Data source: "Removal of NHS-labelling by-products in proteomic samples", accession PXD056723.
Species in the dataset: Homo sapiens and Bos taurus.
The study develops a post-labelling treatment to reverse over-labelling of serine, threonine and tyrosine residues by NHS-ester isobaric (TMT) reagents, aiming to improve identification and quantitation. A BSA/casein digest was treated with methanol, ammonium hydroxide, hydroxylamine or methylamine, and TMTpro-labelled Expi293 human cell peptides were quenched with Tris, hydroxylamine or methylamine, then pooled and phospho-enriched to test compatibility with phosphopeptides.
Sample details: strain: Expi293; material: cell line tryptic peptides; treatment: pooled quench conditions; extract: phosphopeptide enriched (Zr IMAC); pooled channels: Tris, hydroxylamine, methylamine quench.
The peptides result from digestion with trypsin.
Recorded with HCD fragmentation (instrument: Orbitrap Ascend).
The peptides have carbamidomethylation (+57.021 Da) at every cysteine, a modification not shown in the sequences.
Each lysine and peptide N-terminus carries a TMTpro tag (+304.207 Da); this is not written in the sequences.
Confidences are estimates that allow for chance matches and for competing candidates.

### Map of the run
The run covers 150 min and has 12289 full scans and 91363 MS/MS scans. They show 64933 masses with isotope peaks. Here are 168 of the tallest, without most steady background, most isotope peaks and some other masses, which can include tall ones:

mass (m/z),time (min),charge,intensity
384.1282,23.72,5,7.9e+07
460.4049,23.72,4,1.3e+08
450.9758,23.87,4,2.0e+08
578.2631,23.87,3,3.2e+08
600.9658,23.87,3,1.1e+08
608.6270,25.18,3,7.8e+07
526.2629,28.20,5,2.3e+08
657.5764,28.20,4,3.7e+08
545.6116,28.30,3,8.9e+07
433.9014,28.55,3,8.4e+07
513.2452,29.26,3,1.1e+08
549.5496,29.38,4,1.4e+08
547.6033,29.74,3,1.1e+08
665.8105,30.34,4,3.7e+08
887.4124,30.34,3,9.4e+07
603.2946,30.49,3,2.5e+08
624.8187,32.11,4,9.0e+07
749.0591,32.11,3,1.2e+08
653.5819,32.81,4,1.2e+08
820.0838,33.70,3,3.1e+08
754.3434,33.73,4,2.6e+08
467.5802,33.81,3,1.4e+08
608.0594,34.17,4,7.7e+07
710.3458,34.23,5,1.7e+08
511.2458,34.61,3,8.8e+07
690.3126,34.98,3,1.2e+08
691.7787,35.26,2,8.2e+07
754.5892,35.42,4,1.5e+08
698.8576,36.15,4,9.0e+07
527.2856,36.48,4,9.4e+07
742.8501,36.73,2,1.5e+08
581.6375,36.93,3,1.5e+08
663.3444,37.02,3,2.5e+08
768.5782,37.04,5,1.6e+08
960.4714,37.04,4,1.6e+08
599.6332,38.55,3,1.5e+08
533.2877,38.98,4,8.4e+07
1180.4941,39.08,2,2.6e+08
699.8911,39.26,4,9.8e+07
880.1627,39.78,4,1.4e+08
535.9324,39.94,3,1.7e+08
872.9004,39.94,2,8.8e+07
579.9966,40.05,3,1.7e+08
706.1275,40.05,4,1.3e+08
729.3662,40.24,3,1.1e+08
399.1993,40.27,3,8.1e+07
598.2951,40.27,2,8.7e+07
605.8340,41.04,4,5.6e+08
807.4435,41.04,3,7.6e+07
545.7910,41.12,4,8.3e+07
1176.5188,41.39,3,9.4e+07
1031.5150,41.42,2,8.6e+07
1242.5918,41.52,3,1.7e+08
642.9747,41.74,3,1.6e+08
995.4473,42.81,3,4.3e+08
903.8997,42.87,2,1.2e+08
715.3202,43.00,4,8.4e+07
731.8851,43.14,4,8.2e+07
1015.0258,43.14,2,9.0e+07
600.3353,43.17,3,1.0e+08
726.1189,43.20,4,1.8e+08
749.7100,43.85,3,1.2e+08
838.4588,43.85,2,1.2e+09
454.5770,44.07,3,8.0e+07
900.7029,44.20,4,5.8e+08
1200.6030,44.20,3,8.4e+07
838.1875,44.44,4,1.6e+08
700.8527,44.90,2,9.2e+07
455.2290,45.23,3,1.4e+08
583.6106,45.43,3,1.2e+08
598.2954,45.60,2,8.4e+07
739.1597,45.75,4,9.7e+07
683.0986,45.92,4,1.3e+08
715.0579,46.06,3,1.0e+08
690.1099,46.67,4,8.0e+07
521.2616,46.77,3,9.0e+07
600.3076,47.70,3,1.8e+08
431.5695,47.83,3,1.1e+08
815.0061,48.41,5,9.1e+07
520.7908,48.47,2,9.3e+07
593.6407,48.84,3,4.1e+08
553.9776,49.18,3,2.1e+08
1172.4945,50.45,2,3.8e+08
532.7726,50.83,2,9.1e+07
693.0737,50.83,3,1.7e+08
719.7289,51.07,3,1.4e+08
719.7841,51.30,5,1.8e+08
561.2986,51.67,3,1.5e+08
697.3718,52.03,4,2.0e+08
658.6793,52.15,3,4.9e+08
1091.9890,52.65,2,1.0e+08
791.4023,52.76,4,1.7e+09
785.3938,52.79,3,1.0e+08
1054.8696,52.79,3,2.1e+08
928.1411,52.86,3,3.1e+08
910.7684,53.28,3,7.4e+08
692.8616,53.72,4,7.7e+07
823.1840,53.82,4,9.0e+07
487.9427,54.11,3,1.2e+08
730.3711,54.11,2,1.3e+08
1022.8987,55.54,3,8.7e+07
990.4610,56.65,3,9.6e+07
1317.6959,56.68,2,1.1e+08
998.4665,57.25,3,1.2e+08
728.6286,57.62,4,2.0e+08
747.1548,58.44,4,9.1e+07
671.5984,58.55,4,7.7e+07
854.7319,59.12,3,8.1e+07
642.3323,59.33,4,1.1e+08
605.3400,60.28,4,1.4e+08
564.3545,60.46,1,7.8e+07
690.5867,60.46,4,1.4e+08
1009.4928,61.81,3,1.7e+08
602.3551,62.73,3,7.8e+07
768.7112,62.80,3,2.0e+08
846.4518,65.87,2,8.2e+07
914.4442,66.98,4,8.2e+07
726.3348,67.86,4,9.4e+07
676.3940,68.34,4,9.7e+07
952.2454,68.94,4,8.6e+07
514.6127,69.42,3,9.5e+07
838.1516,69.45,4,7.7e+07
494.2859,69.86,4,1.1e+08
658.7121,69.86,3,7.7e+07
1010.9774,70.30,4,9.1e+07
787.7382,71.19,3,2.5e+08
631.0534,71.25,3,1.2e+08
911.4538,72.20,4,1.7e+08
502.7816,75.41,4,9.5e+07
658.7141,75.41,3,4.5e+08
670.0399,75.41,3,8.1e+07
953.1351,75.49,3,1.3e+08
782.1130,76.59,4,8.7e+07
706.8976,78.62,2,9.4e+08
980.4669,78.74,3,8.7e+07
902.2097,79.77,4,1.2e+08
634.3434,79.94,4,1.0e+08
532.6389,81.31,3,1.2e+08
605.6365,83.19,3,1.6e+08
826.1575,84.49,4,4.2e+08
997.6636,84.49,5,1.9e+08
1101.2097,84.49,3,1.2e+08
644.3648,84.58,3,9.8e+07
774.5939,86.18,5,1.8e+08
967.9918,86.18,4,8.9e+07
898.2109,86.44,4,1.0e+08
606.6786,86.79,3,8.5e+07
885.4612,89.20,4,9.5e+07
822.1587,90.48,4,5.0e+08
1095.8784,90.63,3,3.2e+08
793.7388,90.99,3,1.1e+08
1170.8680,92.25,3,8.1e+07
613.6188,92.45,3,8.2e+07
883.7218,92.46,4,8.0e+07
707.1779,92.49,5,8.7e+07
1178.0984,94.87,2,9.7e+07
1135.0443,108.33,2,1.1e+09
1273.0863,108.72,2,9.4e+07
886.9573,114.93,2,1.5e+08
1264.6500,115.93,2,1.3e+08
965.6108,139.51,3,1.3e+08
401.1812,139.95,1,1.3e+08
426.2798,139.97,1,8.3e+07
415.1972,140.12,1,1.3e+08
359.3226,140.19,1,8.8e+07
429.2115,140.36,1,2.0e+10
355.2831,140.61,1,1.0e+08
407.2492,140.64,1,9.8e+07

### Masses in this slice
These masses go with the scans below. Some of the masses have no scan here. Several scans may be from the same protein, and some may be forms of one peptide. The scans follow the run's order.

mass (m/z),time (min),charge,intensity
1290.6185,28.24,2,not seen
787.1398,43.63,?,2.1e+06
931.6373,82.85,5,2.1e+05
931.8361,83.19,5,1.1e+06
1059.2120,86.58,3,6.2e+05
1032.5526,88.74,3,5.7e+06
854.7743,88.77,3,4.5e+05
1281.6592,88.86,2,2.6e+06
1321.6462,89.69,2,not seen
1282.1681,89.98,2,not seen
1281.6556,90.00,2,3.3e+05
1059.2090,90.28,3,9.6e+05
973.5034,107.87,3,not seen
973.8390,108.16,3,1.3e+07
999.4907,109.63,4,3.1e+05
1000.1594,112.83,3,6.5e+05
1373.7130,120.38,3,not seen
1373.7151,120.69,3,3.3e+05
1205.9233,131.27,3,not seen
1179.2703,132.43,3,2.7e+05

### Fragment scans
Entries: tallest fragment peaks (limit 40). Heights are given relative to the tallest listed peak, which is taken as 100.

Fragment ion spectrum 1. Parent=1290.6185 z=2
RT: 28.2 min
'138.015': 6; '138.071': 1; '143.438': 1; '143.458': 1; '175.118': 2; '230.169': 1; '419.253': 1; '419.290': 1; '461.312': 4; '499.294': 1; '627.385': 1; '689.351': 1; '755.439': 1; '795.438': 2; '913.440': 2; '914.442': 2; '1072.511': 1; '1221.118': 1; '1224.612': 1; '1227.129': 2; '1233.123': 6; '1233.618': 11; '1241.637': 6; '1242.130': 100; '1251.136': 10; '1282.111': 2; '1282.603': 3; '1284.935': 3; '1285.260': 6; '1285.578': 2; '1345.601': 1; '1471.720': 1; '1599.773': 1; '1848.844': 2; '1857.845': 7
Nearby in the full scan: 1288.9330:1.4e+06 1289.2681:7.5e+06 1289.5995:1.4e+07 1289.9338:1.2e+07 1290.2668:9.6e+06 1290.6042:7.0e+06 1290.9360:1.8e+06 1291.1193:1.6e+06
Call: RPS(+79.97)QEQSASASSGQPQAPLNR, 0.60; alternatively RPSQEQS(+79.97)ASASSGQPQAPLNR, 0.10; alternatively RPSQEQSAS(+79.97)ASSGQPQAPLNR, 0.05; alternatively RPSQEQSASASS(+79.97)GQPQAPLNR, 0.05
The doubt is over which residue is modified.
Ion assignments under the best match: 1241.637 = prec-H3PO4++; 461.312 = b1; 1282.603 = prec-NH3++ isotope; 175.118 = y1; 795.438 = y7; 1282.111 = prec-NH3++; 627.385 = b3-H3PO4; 499.294 = y4; 755.439 = b4-H3PO4

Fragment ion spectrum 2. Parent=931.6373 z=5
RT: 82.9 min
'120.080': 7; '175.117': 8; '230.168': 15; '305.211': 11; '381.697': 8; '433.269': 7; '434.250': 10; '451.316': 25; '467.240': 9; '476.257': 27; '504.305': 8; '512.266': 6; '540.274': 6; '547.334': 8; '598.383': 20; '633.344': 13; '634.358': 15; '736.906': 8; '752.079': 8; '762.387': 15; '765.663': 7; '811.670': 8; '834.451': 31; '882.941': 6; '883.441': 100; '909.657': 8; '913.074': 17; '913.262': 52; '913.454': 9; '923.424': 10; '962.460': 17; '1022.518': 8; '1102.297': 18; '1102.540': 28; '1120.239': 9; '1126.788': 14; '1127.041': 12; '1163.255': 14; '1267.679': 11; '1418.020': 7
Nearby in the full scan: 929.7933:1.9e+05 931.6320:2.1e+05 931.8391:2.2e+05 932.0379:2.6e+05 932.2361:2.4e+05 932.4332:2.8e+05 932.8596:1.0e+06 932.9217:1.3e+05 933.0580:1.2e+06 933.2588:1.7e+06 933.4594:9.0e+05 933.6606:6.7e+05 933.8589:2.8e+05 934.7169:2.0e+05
Call: none found

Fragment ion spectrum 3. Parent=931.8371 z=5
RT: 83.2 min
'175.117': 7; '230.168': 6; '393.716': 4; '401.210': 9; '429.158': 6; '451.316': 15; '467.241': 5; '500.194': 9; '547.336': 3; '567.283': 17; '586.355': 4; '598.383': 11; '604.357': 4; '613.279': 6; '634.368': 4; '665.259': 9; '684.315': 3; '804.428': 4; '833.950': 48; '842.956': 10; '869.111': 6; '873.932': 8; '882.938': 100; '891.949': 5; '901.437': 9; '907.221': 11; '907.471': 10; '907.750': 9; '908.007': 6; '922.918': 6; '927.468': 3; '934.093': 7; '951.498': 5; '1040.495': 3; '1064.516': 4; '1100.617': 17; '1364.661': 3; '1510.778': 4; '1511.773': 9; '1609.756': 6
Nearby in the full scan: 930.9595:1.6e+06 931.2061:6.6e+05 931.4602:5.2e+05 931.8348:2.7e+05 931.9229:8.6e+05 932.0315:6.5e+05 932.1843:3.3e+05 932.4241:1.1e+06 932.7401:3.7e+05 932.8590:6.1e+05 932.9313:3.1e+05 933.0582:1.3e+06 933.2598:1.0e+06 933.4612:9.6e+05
Call: unidentified

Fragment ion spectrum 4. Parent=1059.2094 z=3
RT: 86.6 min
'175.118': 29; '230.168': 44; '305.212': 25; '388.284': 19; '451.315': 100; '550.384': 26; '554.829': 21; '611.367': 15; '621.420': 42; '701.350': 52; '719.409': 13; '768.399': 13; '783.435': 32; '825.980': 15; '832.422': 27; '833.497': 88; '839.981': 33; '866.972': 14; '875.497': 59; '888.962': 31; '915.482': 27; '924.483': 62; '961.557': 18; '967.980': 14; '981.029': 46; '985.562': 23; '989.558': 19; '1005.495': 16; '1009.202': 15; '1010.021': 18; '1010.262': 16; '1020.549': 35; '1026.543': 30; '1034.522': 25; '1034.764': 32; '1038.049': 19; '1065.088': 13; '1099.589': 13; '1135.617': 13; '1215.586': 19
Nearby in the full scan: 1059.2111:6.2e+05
Call: TKSNS(+79.97)LSEQLAINTS(+79.97)PDAVK, 0.40; alternatively T(+79.97)KSNSLSEQLAINTS(+79.97)PDAVK, 0.30; alternatively TKS(+79.97)NSLSEQLAINTS(+79.97)PDAVK, 0.25
The doubt is over which residue is modified.
Ion assignments under the best match: 451.315 = y1; 833.497 = y5; 924.483 = b11++; 875.497 = b11-H3PO4++; 981.029 = b12++; 621.420 = y3; 839.981 = b10-H3PO4++; 783.435 = b9-H3PO4++; 888.962 = b10++; 1026.543 = prec-H3PO4+++; 832.422 = b9++; 915.482 = b11-H2O++; 550.384 = y2; 305.212 = intact tag; 554.829 = b5-H3PO4++; 1215.586 = y8; 1038.049 = b13++; 611.367 = b6-H3PO4++; 768.399 = b8++; 719.409 = b8-H3PO4++

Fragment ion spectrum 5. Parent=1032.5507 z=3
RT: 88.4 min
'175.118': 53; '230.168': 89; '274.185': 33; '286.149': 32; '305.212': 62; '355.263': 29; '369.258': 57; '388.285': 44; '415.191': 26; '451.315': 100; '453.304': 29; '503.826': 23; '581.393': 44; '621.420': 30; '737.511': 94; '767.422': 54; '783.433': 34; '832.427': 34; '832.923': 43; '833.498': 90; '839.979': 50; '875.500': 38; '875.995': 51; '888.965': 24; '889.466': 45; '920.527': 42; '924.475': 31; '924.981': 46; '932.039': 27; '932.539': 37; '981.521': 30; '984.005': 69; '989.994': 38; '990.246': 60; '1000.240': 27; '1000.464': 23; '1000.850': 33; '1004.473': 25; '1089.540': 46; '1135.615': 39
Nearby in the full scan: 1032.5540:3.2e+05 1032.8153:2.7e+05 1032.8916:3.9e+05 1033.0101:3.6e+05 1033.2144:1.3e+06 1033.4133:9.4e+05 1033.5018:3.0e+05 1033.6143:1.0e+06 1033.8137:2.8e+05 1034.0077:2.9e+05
Call: TKSNSLS(+79.97)EQLAINTSPDAVK, 0.80; alternatively TKSNS(+79.97)LSEQLAINTSPDAVK, 0.10
The doubt is over which residue is modified.
Ion assignments under the best match: 451.315 = y1; 833.498 = y5; 305.212 = intact tag; 875.995 = b11-H3PO4++ isotope; 839.979 = b10-H3PO4++; 924.981 = b11++ isotope; 889.466 = b10++ isotope; 832.923 = b9++ isotope; 920.527 = y6; 1135.615 = y8; 875.500 = b11-H3PO4++; 932.539 = b12-H3PO4++ isotope; 832.427 = b9++; 783.433 = b9-H3PO4++; 924.475 = b11++; 621.420 = y3; 932.039 = b12-H3PO4++; 888.965 = b10++

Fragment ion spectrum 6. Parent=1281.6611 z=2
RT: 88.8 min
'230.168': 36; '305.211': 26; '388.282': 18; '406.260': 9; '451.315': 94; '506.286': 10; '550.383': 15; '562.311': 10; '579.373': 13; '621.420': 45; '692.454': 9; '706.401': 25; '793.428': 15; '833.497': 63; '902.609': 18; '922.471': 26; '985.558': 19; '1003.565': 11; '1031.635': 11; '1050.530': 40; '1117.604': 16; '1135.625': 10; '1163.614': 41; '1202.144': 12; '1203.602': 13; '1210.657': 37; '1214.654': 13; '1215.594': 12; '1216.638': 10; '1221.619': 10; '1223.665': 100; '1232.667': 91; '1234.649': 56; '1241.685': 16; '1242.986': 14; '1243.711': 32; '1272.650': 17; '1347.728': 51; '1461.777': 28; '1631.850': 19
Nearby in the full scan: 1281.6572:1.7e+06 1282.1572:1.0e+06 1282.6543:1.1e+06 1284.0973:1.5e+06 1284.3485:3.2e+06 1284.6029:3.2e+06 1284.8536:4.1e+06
Call: SNSLSEQLAINTS(+79.97)PDAVK, 0.95
Ion assignments: 451.315 = y1; 1232.667 = prec-H3PO4++; 833.497 = y5; 1234.649 = b9; 1347.728 = b10; 621.420 = y3; 1163.614 = b8; 1050.530 = b7; 1461.777 = b11; 305.211 = intact tag; 922.471 = b6; 706.401 = b4; 1631.850 = b13-H3PO4; 1272.650 = prec-H2O++; 1117.604 = y8-H3PO4; 550.383 = y2; 793.428 = b5; 1003.565 = y7-H3PO4; 506.286 = b2; 1216.638 = b9-H2O; 1135.625 = a8

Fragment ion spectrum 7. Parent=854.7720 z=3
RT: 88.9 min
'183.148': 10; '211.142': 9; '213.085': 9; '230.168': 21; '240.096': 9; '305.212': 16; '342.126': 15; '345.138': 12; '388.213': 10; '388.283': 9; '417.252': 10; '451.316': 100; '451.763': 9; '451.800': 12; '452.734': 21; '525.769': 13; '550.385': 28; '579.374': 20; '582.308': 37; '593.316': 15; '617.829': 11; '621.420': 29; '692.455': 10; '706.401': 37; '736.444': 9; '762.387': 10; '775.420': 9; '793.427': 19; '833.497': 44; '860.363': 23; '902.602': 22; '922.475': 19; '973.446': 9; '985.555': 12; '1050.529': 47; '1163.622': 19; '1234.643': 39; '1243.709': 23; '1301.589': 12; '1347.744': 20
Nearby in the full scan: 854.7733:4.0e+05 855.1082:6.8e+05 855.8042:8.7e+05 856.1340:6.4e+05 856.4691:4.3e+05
The same neutral mass as scan 6, in a different charge state and at about the same time. Shared peaks include that scan's b7, b8, b9, b10, y1, y2, y3 and y5.
Call: SNSLSEQLAINTS(+79.97)PDAVK, 0.95
Ion assignments: 451.316 = y1; 1050.529 = b7; 833.497 = y5; 1234.643 = b9; 706.401 = b4; 621.420 = y3; 550.385 = y2; 1347.744 = b10; 922.475 = b6; 1163.622 = b8; 793.427 = b5; 305.212 = intact tag; 593.316 = b3; 345.138 = int SEQ; 417.252 = y5++; 213.085 = int PD; 775.420 = b5-H2O; 451.763 = y6-H3PO4++; 736.444 = y4

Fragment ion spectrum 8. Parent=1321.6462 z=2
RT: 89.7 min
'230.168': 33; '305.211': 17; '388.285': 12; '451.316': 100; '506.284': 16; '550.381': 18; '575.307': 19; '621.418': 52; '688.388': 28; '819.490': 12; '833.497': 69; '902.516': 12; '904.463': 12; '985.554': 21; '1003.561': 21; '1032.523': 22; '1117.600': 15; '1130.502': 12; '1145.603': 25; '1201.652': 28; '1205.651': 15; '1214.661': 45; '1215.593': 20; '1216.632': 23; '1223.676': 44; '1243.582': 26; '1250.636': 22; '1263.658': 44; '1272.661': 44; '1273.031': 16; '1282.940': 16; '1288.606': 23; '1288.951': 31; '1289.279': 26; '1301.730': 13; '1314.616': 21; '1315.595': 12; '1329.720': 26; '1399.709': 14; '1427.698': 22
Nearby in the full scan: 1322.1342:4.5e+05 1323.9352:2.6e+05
Relative to scan 6, the neutral mass is about 79.97 Da heavier. The peaks in common include scan 6's b2, y1, y2, y3 and y5. Moved by the same mass: that scan's b7 to 1130.502, b8 to 1243.582, b9 to 1314.616, b10 to 1427.698.
Call: SNS(+79.97)LSEQLAINTS(+79.97)PDAVK, 0.85; alternatively SNSLS(+79.97)EQLAINTS(+79.97)PDAVK, 0.10; alternatively S(+79.97)NSLSEQLAINTS(+79.97)PDAVK, 0.05
The doubt is over which residue is modified.
Ion assignments under the best match: 451.316 = y1; 833.497 = y5; 621.418 = y3; 1272.661 = prec-H3PO4++; 688.388 = b4-H3PO4; 1329.720 = b10-H3PO4; 1243.582 = b8; 1145.603 = b8-H3PO4; 1216.632 = b9-H3PO4; 1032.523 = b7-H3PO4; 1427.698 = b10; 1003.561 = y7-H3PO4; 1314.616 = b9; 1215.593 = y8; 575.307 = b3-H3PO4; 550.381 = y2; 305.211 = intact tag; 506.284 = b2; 1117.600 = y8-H3PO4; 1399.709 = y10; 1301.730 = y10-H3PO4; 1130.502 = b7; 904.463 = b6-H3PO4; 902.516 = y6-H3PO4

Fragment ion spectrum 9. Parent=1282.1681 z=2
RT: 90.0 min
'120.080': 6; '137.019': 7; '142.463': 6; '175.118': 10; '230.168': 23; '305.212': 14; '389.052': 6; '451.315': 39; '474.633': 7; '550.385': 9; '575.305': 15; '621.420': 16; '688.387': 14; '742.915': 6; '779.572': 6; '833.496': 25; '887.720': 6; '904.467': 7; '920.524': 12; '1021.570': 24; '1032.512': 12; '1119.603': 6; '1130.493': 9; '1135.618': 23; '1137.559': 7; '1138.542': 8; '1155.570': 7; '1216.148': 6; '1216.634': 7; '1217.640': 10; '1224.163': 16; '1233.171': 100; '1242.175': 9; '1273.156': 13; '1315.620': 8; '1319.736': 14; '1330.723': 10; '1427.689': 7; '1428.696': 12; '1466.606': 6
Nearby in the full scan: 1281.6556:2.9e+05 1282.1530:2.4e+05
Call: SNS(+79.97)LSEQLAINTSPDAVK with an M+1 precursor, 0.65; alternatively S(+79.97)NSLSEQLAINTSPDAVK with an M+1 precursor, 0.25; alternatively SNSLS(+79.97)EQLAINTSPDAVK with an M+1 precursor, 0.05
The doubt is over which residue is modified.
Ion assignments under the best match: 451.315 = y1; 833.496 = y5; 1021.570 = y7; 1135.618 = y8; 621.420 = y3; 575.305 = b3-H3PO4; 305.212 = intact tag; 688.387 = b4-H3PO4; 1319.736 = y10; 1273.156 = prec-NH3++; 1032.512 = b7-H3PO4; 920.524 = y6; 1428.696 = b10 isotope; 1217.640 = b9-H3PO4 isotope; 1130.493 = b7; 550.385 = y2; 904.467 = b6-H3PO4; 1427.689 = b10; 1216.634 = b9-H3PO4

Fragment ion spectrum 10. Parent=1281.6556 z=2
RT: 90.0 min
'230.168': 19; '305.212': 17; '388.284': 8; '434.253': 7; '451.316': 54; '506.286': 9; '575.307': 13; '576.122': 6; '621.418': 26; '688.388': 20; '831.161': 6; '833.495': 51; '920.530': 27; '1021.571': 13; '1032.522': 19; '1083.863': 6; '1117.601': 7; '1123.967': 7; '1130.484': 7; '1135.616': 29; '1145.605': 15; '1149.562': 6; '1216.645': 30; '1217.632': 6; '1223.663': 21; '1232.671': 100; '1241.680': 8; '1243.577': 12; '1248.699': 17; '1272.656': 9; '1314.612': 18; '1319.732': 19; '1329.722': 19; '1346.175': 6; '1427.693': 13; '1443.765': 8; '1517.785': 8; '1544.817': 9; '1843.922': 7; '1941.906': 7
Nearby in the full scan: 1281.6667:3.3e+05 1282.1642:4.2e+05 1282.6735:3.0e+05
Same neutral mass as scan 7, at another charge. A modification may sit on another residue here, which would move the fragments between the two sites. Recurring here: that scan's y1, y3 and y5.
Call: SNS(+79.97)LSEQLAINTSPDAVK, 0.90; alternatively SNSLS(+79.97)EQLAINTSPDAVK, 0.10
The doubt is over which residue is modified.
Ion assignments under the best match: 1232.671 = prec-H3PO4++; 451.316 = y1; 833.495 = y5; 1216.645 = b9-H3PO4; 1135.616 = y8; 920.530 = y6; 621.418 = y3; 688.388 = b4-H3PO4; 1032.522 = b7-H3PO4; 1319.732 = y10; 1329.722 = b10-H3PO4; 1314.612 = b9; 305.212 = intact tag; 1248.699 = y9; 1145.605 = b8-H3PO4; 575.307 = b3-H3PO4; 1427.693 = b10; 1021.571 = y7; 1243.577 = b8; 506.286 = b2; 1272.656 = prec-H2O++; 1544.817 = b12-H3PO4; 1443.765 = b11-H3PO4; 1941.906 = b15; 1117.601 = y8-H2O; 1843.922 = b15-H3PO4; 1130.484 = b7

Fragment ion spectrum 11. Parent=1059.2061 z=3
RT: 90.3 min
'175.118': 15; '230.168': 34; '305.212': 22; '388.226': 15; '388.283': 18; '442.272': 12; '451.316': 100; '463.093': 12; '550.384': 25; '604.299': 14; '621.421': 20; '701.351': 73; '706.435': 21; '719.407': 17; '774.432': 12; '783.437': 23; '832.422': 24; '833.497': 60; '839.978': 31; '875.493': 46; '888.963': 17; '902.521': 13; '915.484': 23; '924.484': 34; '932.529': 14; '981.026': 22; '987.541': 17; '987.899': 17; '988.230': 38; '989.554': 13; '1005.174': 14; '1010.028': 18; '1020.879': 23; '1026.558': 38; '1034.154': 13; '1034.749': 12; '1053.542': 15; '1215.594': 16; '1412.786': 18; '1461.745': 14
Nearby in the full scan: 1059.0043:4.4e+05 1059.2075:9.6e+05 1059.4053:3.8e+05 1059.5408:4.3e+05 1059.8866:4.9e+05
Call: TKSNS(+79.97)LSEQLAINTS(+79.97)PDAVK, 0.30; alternatively TKSNSLS(+79.97)EQLAINTS(+79.97)PDAVK, 0.25; alternatively T(+79.97)KSNSLSEQLAINTS(+79.97)PDAVK, 0.20; alternatively TKS(+79.97)NSLSEQLAINTS(+79.97)PDAVK, 0.20
The doubt is over which residue is modified.
Ion assignments under the best match: 451.316 = y1; 833.497 = y5; 875.493 = b11-H3PO4++; 1026.558 = prec-H3PO4+++; 924.484 = b11++; 839.978 = b10-H3PO4++; 550.384 = y2; 832.422 = b9++; 915.484 = b11-H2O++; 783.437 = b9-H3PO4++; 981.026 = b12++; 305.212 = intact tag; 621.421 = y3; 719.407 = b8-H3PO4++; 888.963 = b10++; 1215.594 = y8; 1053.542 = prec-NH3+++; 902.521 = y6-H3PO4

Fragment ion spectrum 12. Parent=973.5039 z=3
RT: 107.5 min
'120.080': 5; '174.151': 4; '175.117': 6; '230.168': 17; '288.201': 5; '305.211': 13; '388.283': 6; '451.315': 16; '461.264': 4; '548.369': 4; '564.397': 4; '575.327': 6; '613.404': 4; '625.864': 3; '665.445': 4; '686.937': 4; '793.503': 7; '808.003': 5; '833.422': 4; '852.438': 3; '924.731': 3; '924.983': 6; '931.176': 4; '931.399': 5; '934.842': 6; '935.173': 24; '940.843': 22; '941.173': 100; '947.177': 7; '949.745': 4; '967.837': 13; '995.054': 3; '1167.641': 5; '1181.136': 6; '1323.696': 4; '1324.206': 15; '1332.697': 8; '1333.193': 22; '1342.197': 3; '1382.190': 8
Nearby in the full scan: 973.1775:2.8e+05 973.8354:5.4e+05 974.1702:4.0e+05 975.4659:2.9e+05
Call: SSLS(+79.97)GDEEDELFKGATLK, 0.40; alternatively SS(+79.97)LSGDEEDELFKGATLK, 0.35; alternatively S(+79.97)SLSGDEEDELFKGATLK, 0.15
The doubt is over which residue is modified.
Ion assignments under the best match: 940.843 = prec-H3PO4+++; 451.315 = y1; 305.211 = intact tag; 793.503 = y5; 808.003 = y9++; 120.080 = immonium F; 931.399 = b6; 833.422 = b6-H3PO4; 686.937 = y7++; 564.397 = y2; 665.445 = y3; 461.264 = b2-H2O; 613.404 = y6++

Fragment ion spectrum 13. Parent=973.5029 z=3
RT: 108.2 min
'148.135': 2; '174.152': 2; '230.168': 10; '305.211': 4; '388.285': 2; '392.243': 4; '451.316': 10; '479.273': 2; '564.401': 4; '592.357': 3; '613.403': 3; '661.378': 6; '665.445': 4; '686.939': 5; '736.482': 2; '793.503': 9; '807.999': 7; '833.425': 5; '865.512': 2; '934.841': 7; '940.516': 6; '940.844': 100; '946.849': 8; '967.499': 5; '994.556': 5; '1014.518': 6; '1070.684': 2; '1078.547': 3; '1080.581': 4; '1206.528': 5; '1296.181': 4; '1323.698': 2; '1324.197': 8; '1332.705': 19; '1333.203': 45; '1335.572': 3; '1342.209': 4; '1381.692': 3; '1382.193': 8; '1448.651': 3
Call: SSLS(+79.97)GDEEDELFKGATLK, 0.99
Ion assignments: 940.844 = prec-H3PO4+++; 451.316 = y1; 793.503 = y5; 807.999 = y9++; 661.378 = b4-H3PO4; 1014.518 = b13-H3PO4++; 833.425 = b6-H3PO4; 994.556 = y12++; 967.499 = prec-H2O+++; 686.939 = y7++; 1206.528 = b9-H3PO4; 305.211 = intact tag; 1080.581 = y14++; 392.243 = b1; 564.401 = y2; 665.445 = y3; 592.357 = b3; 613.403 = y6++; 1448.651 = b11-H3PO4; 1335.572 = b10-H3PO4; 1078.547 = b15-H3PO4++; 479.273 = b2; 736.482 = y4; 865.512 = y10++

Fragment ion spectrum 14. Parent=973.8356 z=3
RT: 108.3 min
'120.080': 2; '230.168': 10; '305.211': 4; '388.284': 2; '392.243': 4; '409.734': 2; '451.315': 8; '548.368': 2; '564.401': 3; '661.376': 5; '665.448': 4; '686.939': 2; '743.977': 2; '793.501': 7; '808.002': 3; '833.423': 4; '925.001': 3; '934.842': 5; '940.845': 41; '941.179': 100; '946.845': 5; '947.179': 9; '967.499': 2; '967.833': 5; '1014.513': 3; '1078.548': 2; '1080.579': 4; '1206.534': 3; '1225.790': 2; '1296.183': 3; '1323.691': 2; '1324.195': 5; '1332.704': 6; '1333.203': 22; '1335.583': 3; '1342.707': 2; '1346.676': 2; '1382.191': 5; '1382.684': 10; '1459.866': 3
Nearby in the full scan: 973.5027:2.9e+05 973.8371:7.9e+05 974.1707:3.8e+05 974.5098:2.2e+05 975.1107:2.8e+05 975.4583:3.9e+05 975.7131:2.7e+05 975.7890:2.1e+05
Call: SSLS(+79.97)GDEEDELFKGATLK with an M+1 precursor, 0.60; alternatively SS(+79.97)LSGDEEDELFKGATLK with an M+1 precursor, 0.35
The doubt is over which residue is modified.
Ion assignments under the best match: 941.179 = prec-H3PO4+++ isotope; 940.845 = prec-H3PO4+++; 451.315 = y1; 793.501 = y5; 661.376 = b4-H3PO4; 967.833 = prec-NH3+++; 305.211 = intact tag; 833.423 = b6-H3PO4; 1080.579 = y14++; 665.448 = y3; 392.243 = b1; 1335.583 = b10-H3PO4; 1206.534 = b9-H3PO4; 564.401 = y2; 808.002 = y9++; 1014.513 = b13-H3PO4++; 686.939 = y7++; 967.499 = prec-H2O+++; 1078.548 = b15-H3PO4++; 120.080 = immonium F

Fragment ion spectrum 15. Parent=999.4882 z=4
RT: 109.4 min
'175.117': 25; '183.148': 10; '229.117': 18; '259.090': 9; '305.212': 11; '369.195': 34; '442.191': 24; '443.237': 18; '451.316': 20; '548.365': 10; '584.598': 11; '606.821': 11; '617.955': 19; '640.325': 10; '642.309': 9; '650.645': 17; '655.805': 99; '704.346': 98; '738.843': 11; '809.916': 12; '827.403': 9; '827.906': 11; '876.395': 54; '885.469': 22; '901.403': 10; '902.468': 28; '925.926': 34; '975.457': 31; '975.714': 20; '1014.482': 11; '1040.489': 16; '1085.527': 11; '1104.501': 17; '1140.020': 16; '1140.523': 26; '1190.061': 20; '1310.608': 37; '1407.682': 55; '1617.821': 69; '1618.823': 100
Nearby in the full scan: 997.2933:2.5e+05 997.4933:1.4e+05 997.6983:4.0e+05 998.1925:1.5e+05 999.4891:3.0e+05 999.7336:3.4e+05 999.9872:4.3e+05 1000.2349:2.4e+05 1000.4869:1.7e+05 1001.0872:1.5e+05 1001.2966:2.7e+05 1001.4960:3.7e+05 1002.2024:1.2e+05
Call: ERPES(+79.97)PMVPSEQVVEEAVPLPPQALTTSQDGHR, 0.90
Ion assignments: 1618.823 = y15 isotope; 655.805 = b8++; 704.346 = y13++; 1617.821 = y15; 1407.682 = y13; 876.395 = b12++; 1310.608 = b8; 925.926 = b13++; 369.195 = y3; 975.457 = b14++; 1140.523 = b17++ isotope; 175.117 = y1; 442.191 = int PSEQ; 885.469 = b5-H3PO4; 443.237 = b5-H3PO4++; 229.117 = int VE; 1104.501 = b16++; 1140.020 = b17++; 305.212 = intact tag; 827.906 = b12-H3PO4++ isotope; 738.843 = b10-H2O++; 1014.482 = y9; 606.821 = b8-H3PO4++; 1085.527 = y10; 901.403 = y8; 640.325 = int PSEQVV; 827.403 = b12-H3PO4++; 259.090 = int EE

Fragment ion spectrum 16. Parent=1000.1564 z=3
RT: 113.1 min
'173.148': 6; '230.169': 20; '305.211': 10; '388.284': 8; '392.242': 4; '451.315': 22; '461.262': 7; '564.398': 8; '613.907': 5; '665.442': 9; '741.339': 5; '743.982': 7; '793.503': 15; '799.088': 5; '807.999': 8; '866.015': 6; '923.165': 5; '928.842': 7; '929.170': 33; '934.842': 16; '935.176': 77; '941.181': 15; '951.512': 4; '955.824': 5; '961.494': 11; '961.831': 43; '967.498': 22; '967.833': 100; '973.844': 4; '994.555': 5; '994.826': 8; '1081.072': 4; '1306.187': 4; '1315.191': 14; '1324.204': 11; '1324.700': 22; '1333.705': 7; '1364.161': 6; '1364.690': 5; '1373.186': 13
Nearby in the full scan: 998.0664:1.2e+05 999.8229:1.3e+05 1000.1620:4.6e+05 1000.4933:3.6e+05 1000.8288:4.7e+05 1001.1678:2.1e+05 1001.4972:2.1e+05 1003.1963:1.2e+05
Relative to scan 13, the neutral mass is about 79.96 Da heavier. Shared peaks include that scan's b1, y1, y2, y3, y5, y9++ and y12++.
Call: SS(+79.97)LS(+79.97)GDEEDELFKGATLK, 0.95
Ion assignments: 451.315 = y1; 967.498 = prec-H3PO4+++; 793.503 = y5; 305.211 = intact tag; 665.442 = y3; 564.398 = y2; 807.999 = y9++; 461.262 = b2-H3PO4; 994.555 = y12++; 741.339 = b4-H3PO4; 392.242 = b1

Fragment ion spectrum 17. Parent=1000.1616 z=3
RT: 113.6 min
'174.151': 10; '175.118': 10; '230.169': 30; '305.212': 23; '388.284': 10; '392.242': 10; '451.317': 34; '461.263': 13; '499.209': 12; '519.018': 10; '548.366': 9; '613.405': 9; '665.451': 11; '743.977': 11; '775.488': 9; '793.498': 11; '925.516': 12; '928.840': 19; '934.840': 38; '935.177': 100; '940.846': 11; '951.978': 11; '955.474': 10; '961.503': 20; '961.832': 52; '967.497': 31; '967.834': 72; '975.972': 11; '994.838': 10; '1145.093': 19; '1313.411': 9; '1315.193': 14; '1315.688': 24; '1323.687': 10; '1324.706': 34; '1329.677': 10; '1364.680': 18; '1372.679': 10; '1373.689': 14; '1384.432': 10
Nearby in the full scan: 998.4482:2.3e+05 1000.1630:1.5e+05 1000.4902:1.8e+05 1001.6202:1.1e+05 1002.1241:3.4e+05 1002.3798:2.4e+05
Same precursor as scan 16 and at about the same time. Shared peaks include scan 16's b1, y1, y3 and y5.
Call: SS(+79.97)LS(+79.97)GDEEDELFKGATLK, 0.85
Ion assignments: 967.834 = prec-H3PO4+++ isotope; 451.317 = y1; 967.497 = prec-H3PO4+++; 305.212 = intact tag; 461.263 = b2-H3PO4; 665.451 = y3; 793.498 = y5; 392.242 = b1; 613.405 = y6++; 775.488 = y5-H2O

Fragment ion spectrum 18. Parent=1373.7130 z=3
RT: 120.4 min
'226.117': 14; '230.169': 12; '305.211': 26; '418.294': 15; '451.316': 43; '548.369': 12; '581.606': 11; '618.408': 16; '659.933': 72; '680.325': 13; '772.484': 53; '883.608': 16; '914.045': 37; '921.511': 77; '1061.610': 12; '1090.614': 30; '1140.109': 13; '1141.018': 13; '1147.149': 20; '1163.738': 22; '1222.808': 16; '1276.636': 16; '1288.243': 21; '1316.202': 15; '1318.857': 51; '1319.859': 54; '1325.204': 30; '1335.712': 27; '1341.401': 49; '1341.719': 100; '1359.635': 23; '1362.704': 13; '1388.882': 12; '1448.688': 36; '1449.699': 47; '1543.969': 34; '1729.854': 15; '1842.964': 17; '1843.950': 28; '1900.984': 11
Call: LSLTSDPEEGDPLALGPES(+79.97)PGEPQPPQLKK, 0.90
Ion assignments: 921.511 = b6; 659.933 = y6++; 1319.859 = y6 isotope; 772.484 = y8++; 1318.857 = y6; 1449.699 = b11 isotope; 451.316 = y1; 914.045 = y11++; 1448.688 = b11; 1543.969 = y8; 305.211 = intact tag; 1842.964 = b15; 618.408 = b3; 1276.636 = b9; 883.608 = y2; 1729.854 = b14; 418.294 = b1; 226.117 = int PQ; 1061.610 = y14-H3PO4++

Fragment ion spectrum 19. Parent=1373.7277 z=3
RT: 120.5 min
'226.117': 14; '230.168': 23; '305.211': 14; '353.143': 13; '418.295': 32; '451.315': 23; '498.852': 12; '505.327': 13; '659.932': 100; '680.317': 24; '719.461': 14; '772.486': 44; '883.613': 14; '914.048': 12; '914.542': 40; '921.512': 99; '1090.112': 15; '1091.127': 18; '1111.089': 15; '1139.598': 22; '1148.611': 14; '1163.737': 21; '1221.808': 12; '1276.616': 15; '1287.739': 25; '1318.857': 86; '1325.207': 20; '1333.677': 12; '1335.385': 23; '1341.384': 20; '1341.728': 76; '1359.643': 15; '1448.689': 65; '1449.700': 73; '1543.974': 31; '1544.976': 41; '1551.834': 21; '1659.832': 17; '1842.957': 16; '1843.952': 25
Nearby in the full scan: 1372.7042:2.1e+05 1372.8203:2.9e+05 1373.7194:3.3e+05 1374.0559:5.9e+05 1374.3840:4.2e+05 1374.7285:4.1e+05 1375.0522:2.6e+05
Same precursor as scan 18 and at about the same time. The peaks in common include that scan's b15, y1, y2, y6, y6++, y8, y8++ and y11++.
Call: LSLTSDPEEGDPLALGPES(+79.97)PGEPQPPQLKK, 0.99
Ion assignments: 659.932 = y6++; 921.512 = b6; 1318.857 = y6; 1449.700 = b11 isotope; 1448.689 = b11; 772.486 = y8++; 1544.976 = y8 isotope; 418.295 = b1; 1543.974 = y8; 1843.952 = b15 isotope; 451.315 = y1; 1842.957 = b15; 1090.112 = y15-H3PO4++; 305.211 = intact tag; 226.117 = int PQ; 883.613 = y2; 719.461 = b4; 505.327 = b2; 1221.808 = y5; 914.048 = y11++; 1333.677 = b10; 498.852 = y3++

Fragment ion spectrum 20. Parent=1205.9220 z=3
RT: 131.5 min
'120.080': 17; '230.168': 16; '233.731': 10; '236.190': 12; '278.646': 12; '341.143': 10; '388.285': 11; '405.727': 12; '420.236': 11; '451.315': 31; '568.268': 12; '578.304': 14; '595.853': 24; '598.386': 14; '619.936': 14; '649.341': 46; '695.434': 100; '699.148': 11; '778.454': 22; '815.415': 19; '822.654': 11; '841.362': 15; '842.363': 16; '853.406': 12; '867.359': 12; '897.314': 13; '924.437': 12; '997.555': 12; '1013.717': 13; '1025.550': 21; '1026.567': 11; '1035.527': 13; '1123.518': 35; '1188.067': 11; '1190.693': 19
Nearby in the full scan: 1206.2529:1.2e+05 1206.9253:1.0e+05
Call: DSAAPS(+79.97)PIPGADNLSADPVVS(+79.97)PPTSIPFK, 0.75; alternatively DSAAPS(+79.97)PIPGADNLS(+79.97)ADPVVSPPTSIPFK, 0.15
The doubt is over which residue is modified.
Ion assignments under the best match: 695.434 = y3; 649.341 = b4; 1123.518 = b8; 451.315 = y1; 595.853 = y8++; 1025.550 = b8-H3PO4; 815.415 = b6-H3PO4; 1190.693 = y8; 120.080 = immonium F; 598.386 = y2; 578.304 = b3; 568.268 = int PGADNL; 420.236 = b1; 341.143 = int PGAD

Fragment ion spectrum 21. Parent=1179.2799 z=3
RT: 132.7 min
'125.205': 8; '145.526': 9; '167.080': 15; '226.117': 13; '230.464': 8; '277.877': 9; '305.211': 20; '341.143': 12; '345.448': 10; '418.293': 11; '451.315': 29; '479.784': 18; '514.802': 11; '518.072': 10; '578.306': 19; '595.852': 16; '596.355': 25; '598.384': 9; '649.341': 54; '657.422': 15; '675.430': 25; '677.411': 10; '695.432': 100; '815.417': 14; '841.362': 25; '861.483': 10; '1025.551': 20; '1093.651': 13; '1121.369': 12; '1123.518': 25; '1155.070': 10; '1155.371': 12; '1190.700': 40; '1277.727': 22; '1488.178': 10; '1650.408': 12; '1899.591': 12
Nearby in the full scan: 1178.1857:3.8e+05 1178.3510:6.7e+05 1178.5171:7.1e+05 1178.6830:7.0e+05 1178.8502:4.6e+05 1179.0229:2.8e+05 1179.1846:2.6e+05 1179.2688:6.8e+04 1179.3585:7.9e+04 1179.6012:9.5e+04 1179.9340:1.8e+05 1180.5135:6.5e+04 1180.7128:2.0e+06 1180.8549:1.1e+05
Call: DSAAPS(+79.97)PIPGADNLSADPVVSPPTSIPFK, 0.90
Ion assignments: 695.432 = y3; 649.341 = b4; 1190.700 = y8; 451.315 = y1; 1123.518 = b8; 1277.727 = y9; 305.211 = intact tag; 1025.551 = b8-H3PO4; 578.306 = b3; 595.852 = y8++; 815.417 = b6-H3PO4; 226.117 = int PGA; 1093.651 = y7; 341.143 = int PGAD; 598.384 = y2

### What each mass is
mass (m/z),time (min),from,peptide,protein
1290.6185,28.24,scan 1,RPS(+79.97)QEQSASASSGQPQAPLNR (site uncertain),FKBP15
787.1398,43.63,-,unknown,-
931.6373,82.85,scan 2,unknown,-
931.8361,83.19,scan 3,unknown,-
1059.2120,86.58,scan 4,TKSNS(+79.97)LSEQLAINTS(+79.97)PDAVK (site uncertain),FKBP15
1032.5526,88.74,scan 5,TKSNSLS(+79.97)EQLAINTSPDAVK (site uncertain),FKBP15
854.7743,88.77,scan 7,SNSLSEQLAINTS(+79.97)PDAVK,FKBP15
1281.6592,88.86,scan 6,SNSLSEQLAINTS(+79.97)PDAVK,FKBP15
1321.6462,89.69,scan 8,SNS(+79.97)LSEQLAINTS(+79.97)PDAVK (site uncertain),FKBP15
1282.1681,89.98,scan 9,SNS(+79.97)LSEQLAINTSPDAVK with an M+1 precursor (site uncertain),FKBP15
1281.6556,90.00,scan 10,SNS(+79.97)LSEQLAINTSPDAVK (site uncertain),FKBP15
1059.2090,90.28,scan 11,TKSNS(+79.97)LSEQLAINTS(+79.97)PDAVK (site uncertain),FKBP15
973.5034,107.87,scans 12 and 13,SSLS(+79.97)GDEEDELFKGATLK,FKBP15
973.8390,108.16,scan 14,SSLS(+79.97)GDEEDELFKGATLK with an M+1 precursor (site uncertain),FKBP15
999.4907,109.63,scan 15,ERPES(+79.97)PMVPSEQVVEEAVPLPPQALTTSQDGHR,FKBP15
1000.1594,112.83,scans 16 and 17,SS(+79.97)LS(+79.97)GDEEDELFKGATLK,FKBP15
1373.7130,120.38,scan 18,LSLTSDPEEGDPLALGPES(+79.97)PGEPQPPQLKK,FKBP15
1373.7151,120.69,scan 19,LSLTSDPEEGDPLALGPES(+79.97)PGEPQPPQLKK,FKBP15
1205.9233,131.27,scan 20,DSAAPS(+79.97)PIPGADNLSADPVVS(+79.97)PPTSIPFK (site uncertain),FKBP15
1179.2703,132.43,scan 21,DSAAPS(+79.97)PIPGADNLSADPVVSPPTSIPFK,FKBP15

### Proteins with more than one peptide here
- Scans 1, 4, 5, 6, 7, 8, 9, 10, 11, 12, 13, 14, 15, 16, 17, 18, 19, 20 and 21: 7 peptides of FK506-binding protein 15 (FKBP15, Q5T1M5). These scans cover residues 306-334, 342-361, 954-1007, 1096-1125 and 1161-1178 of its 1219 residues.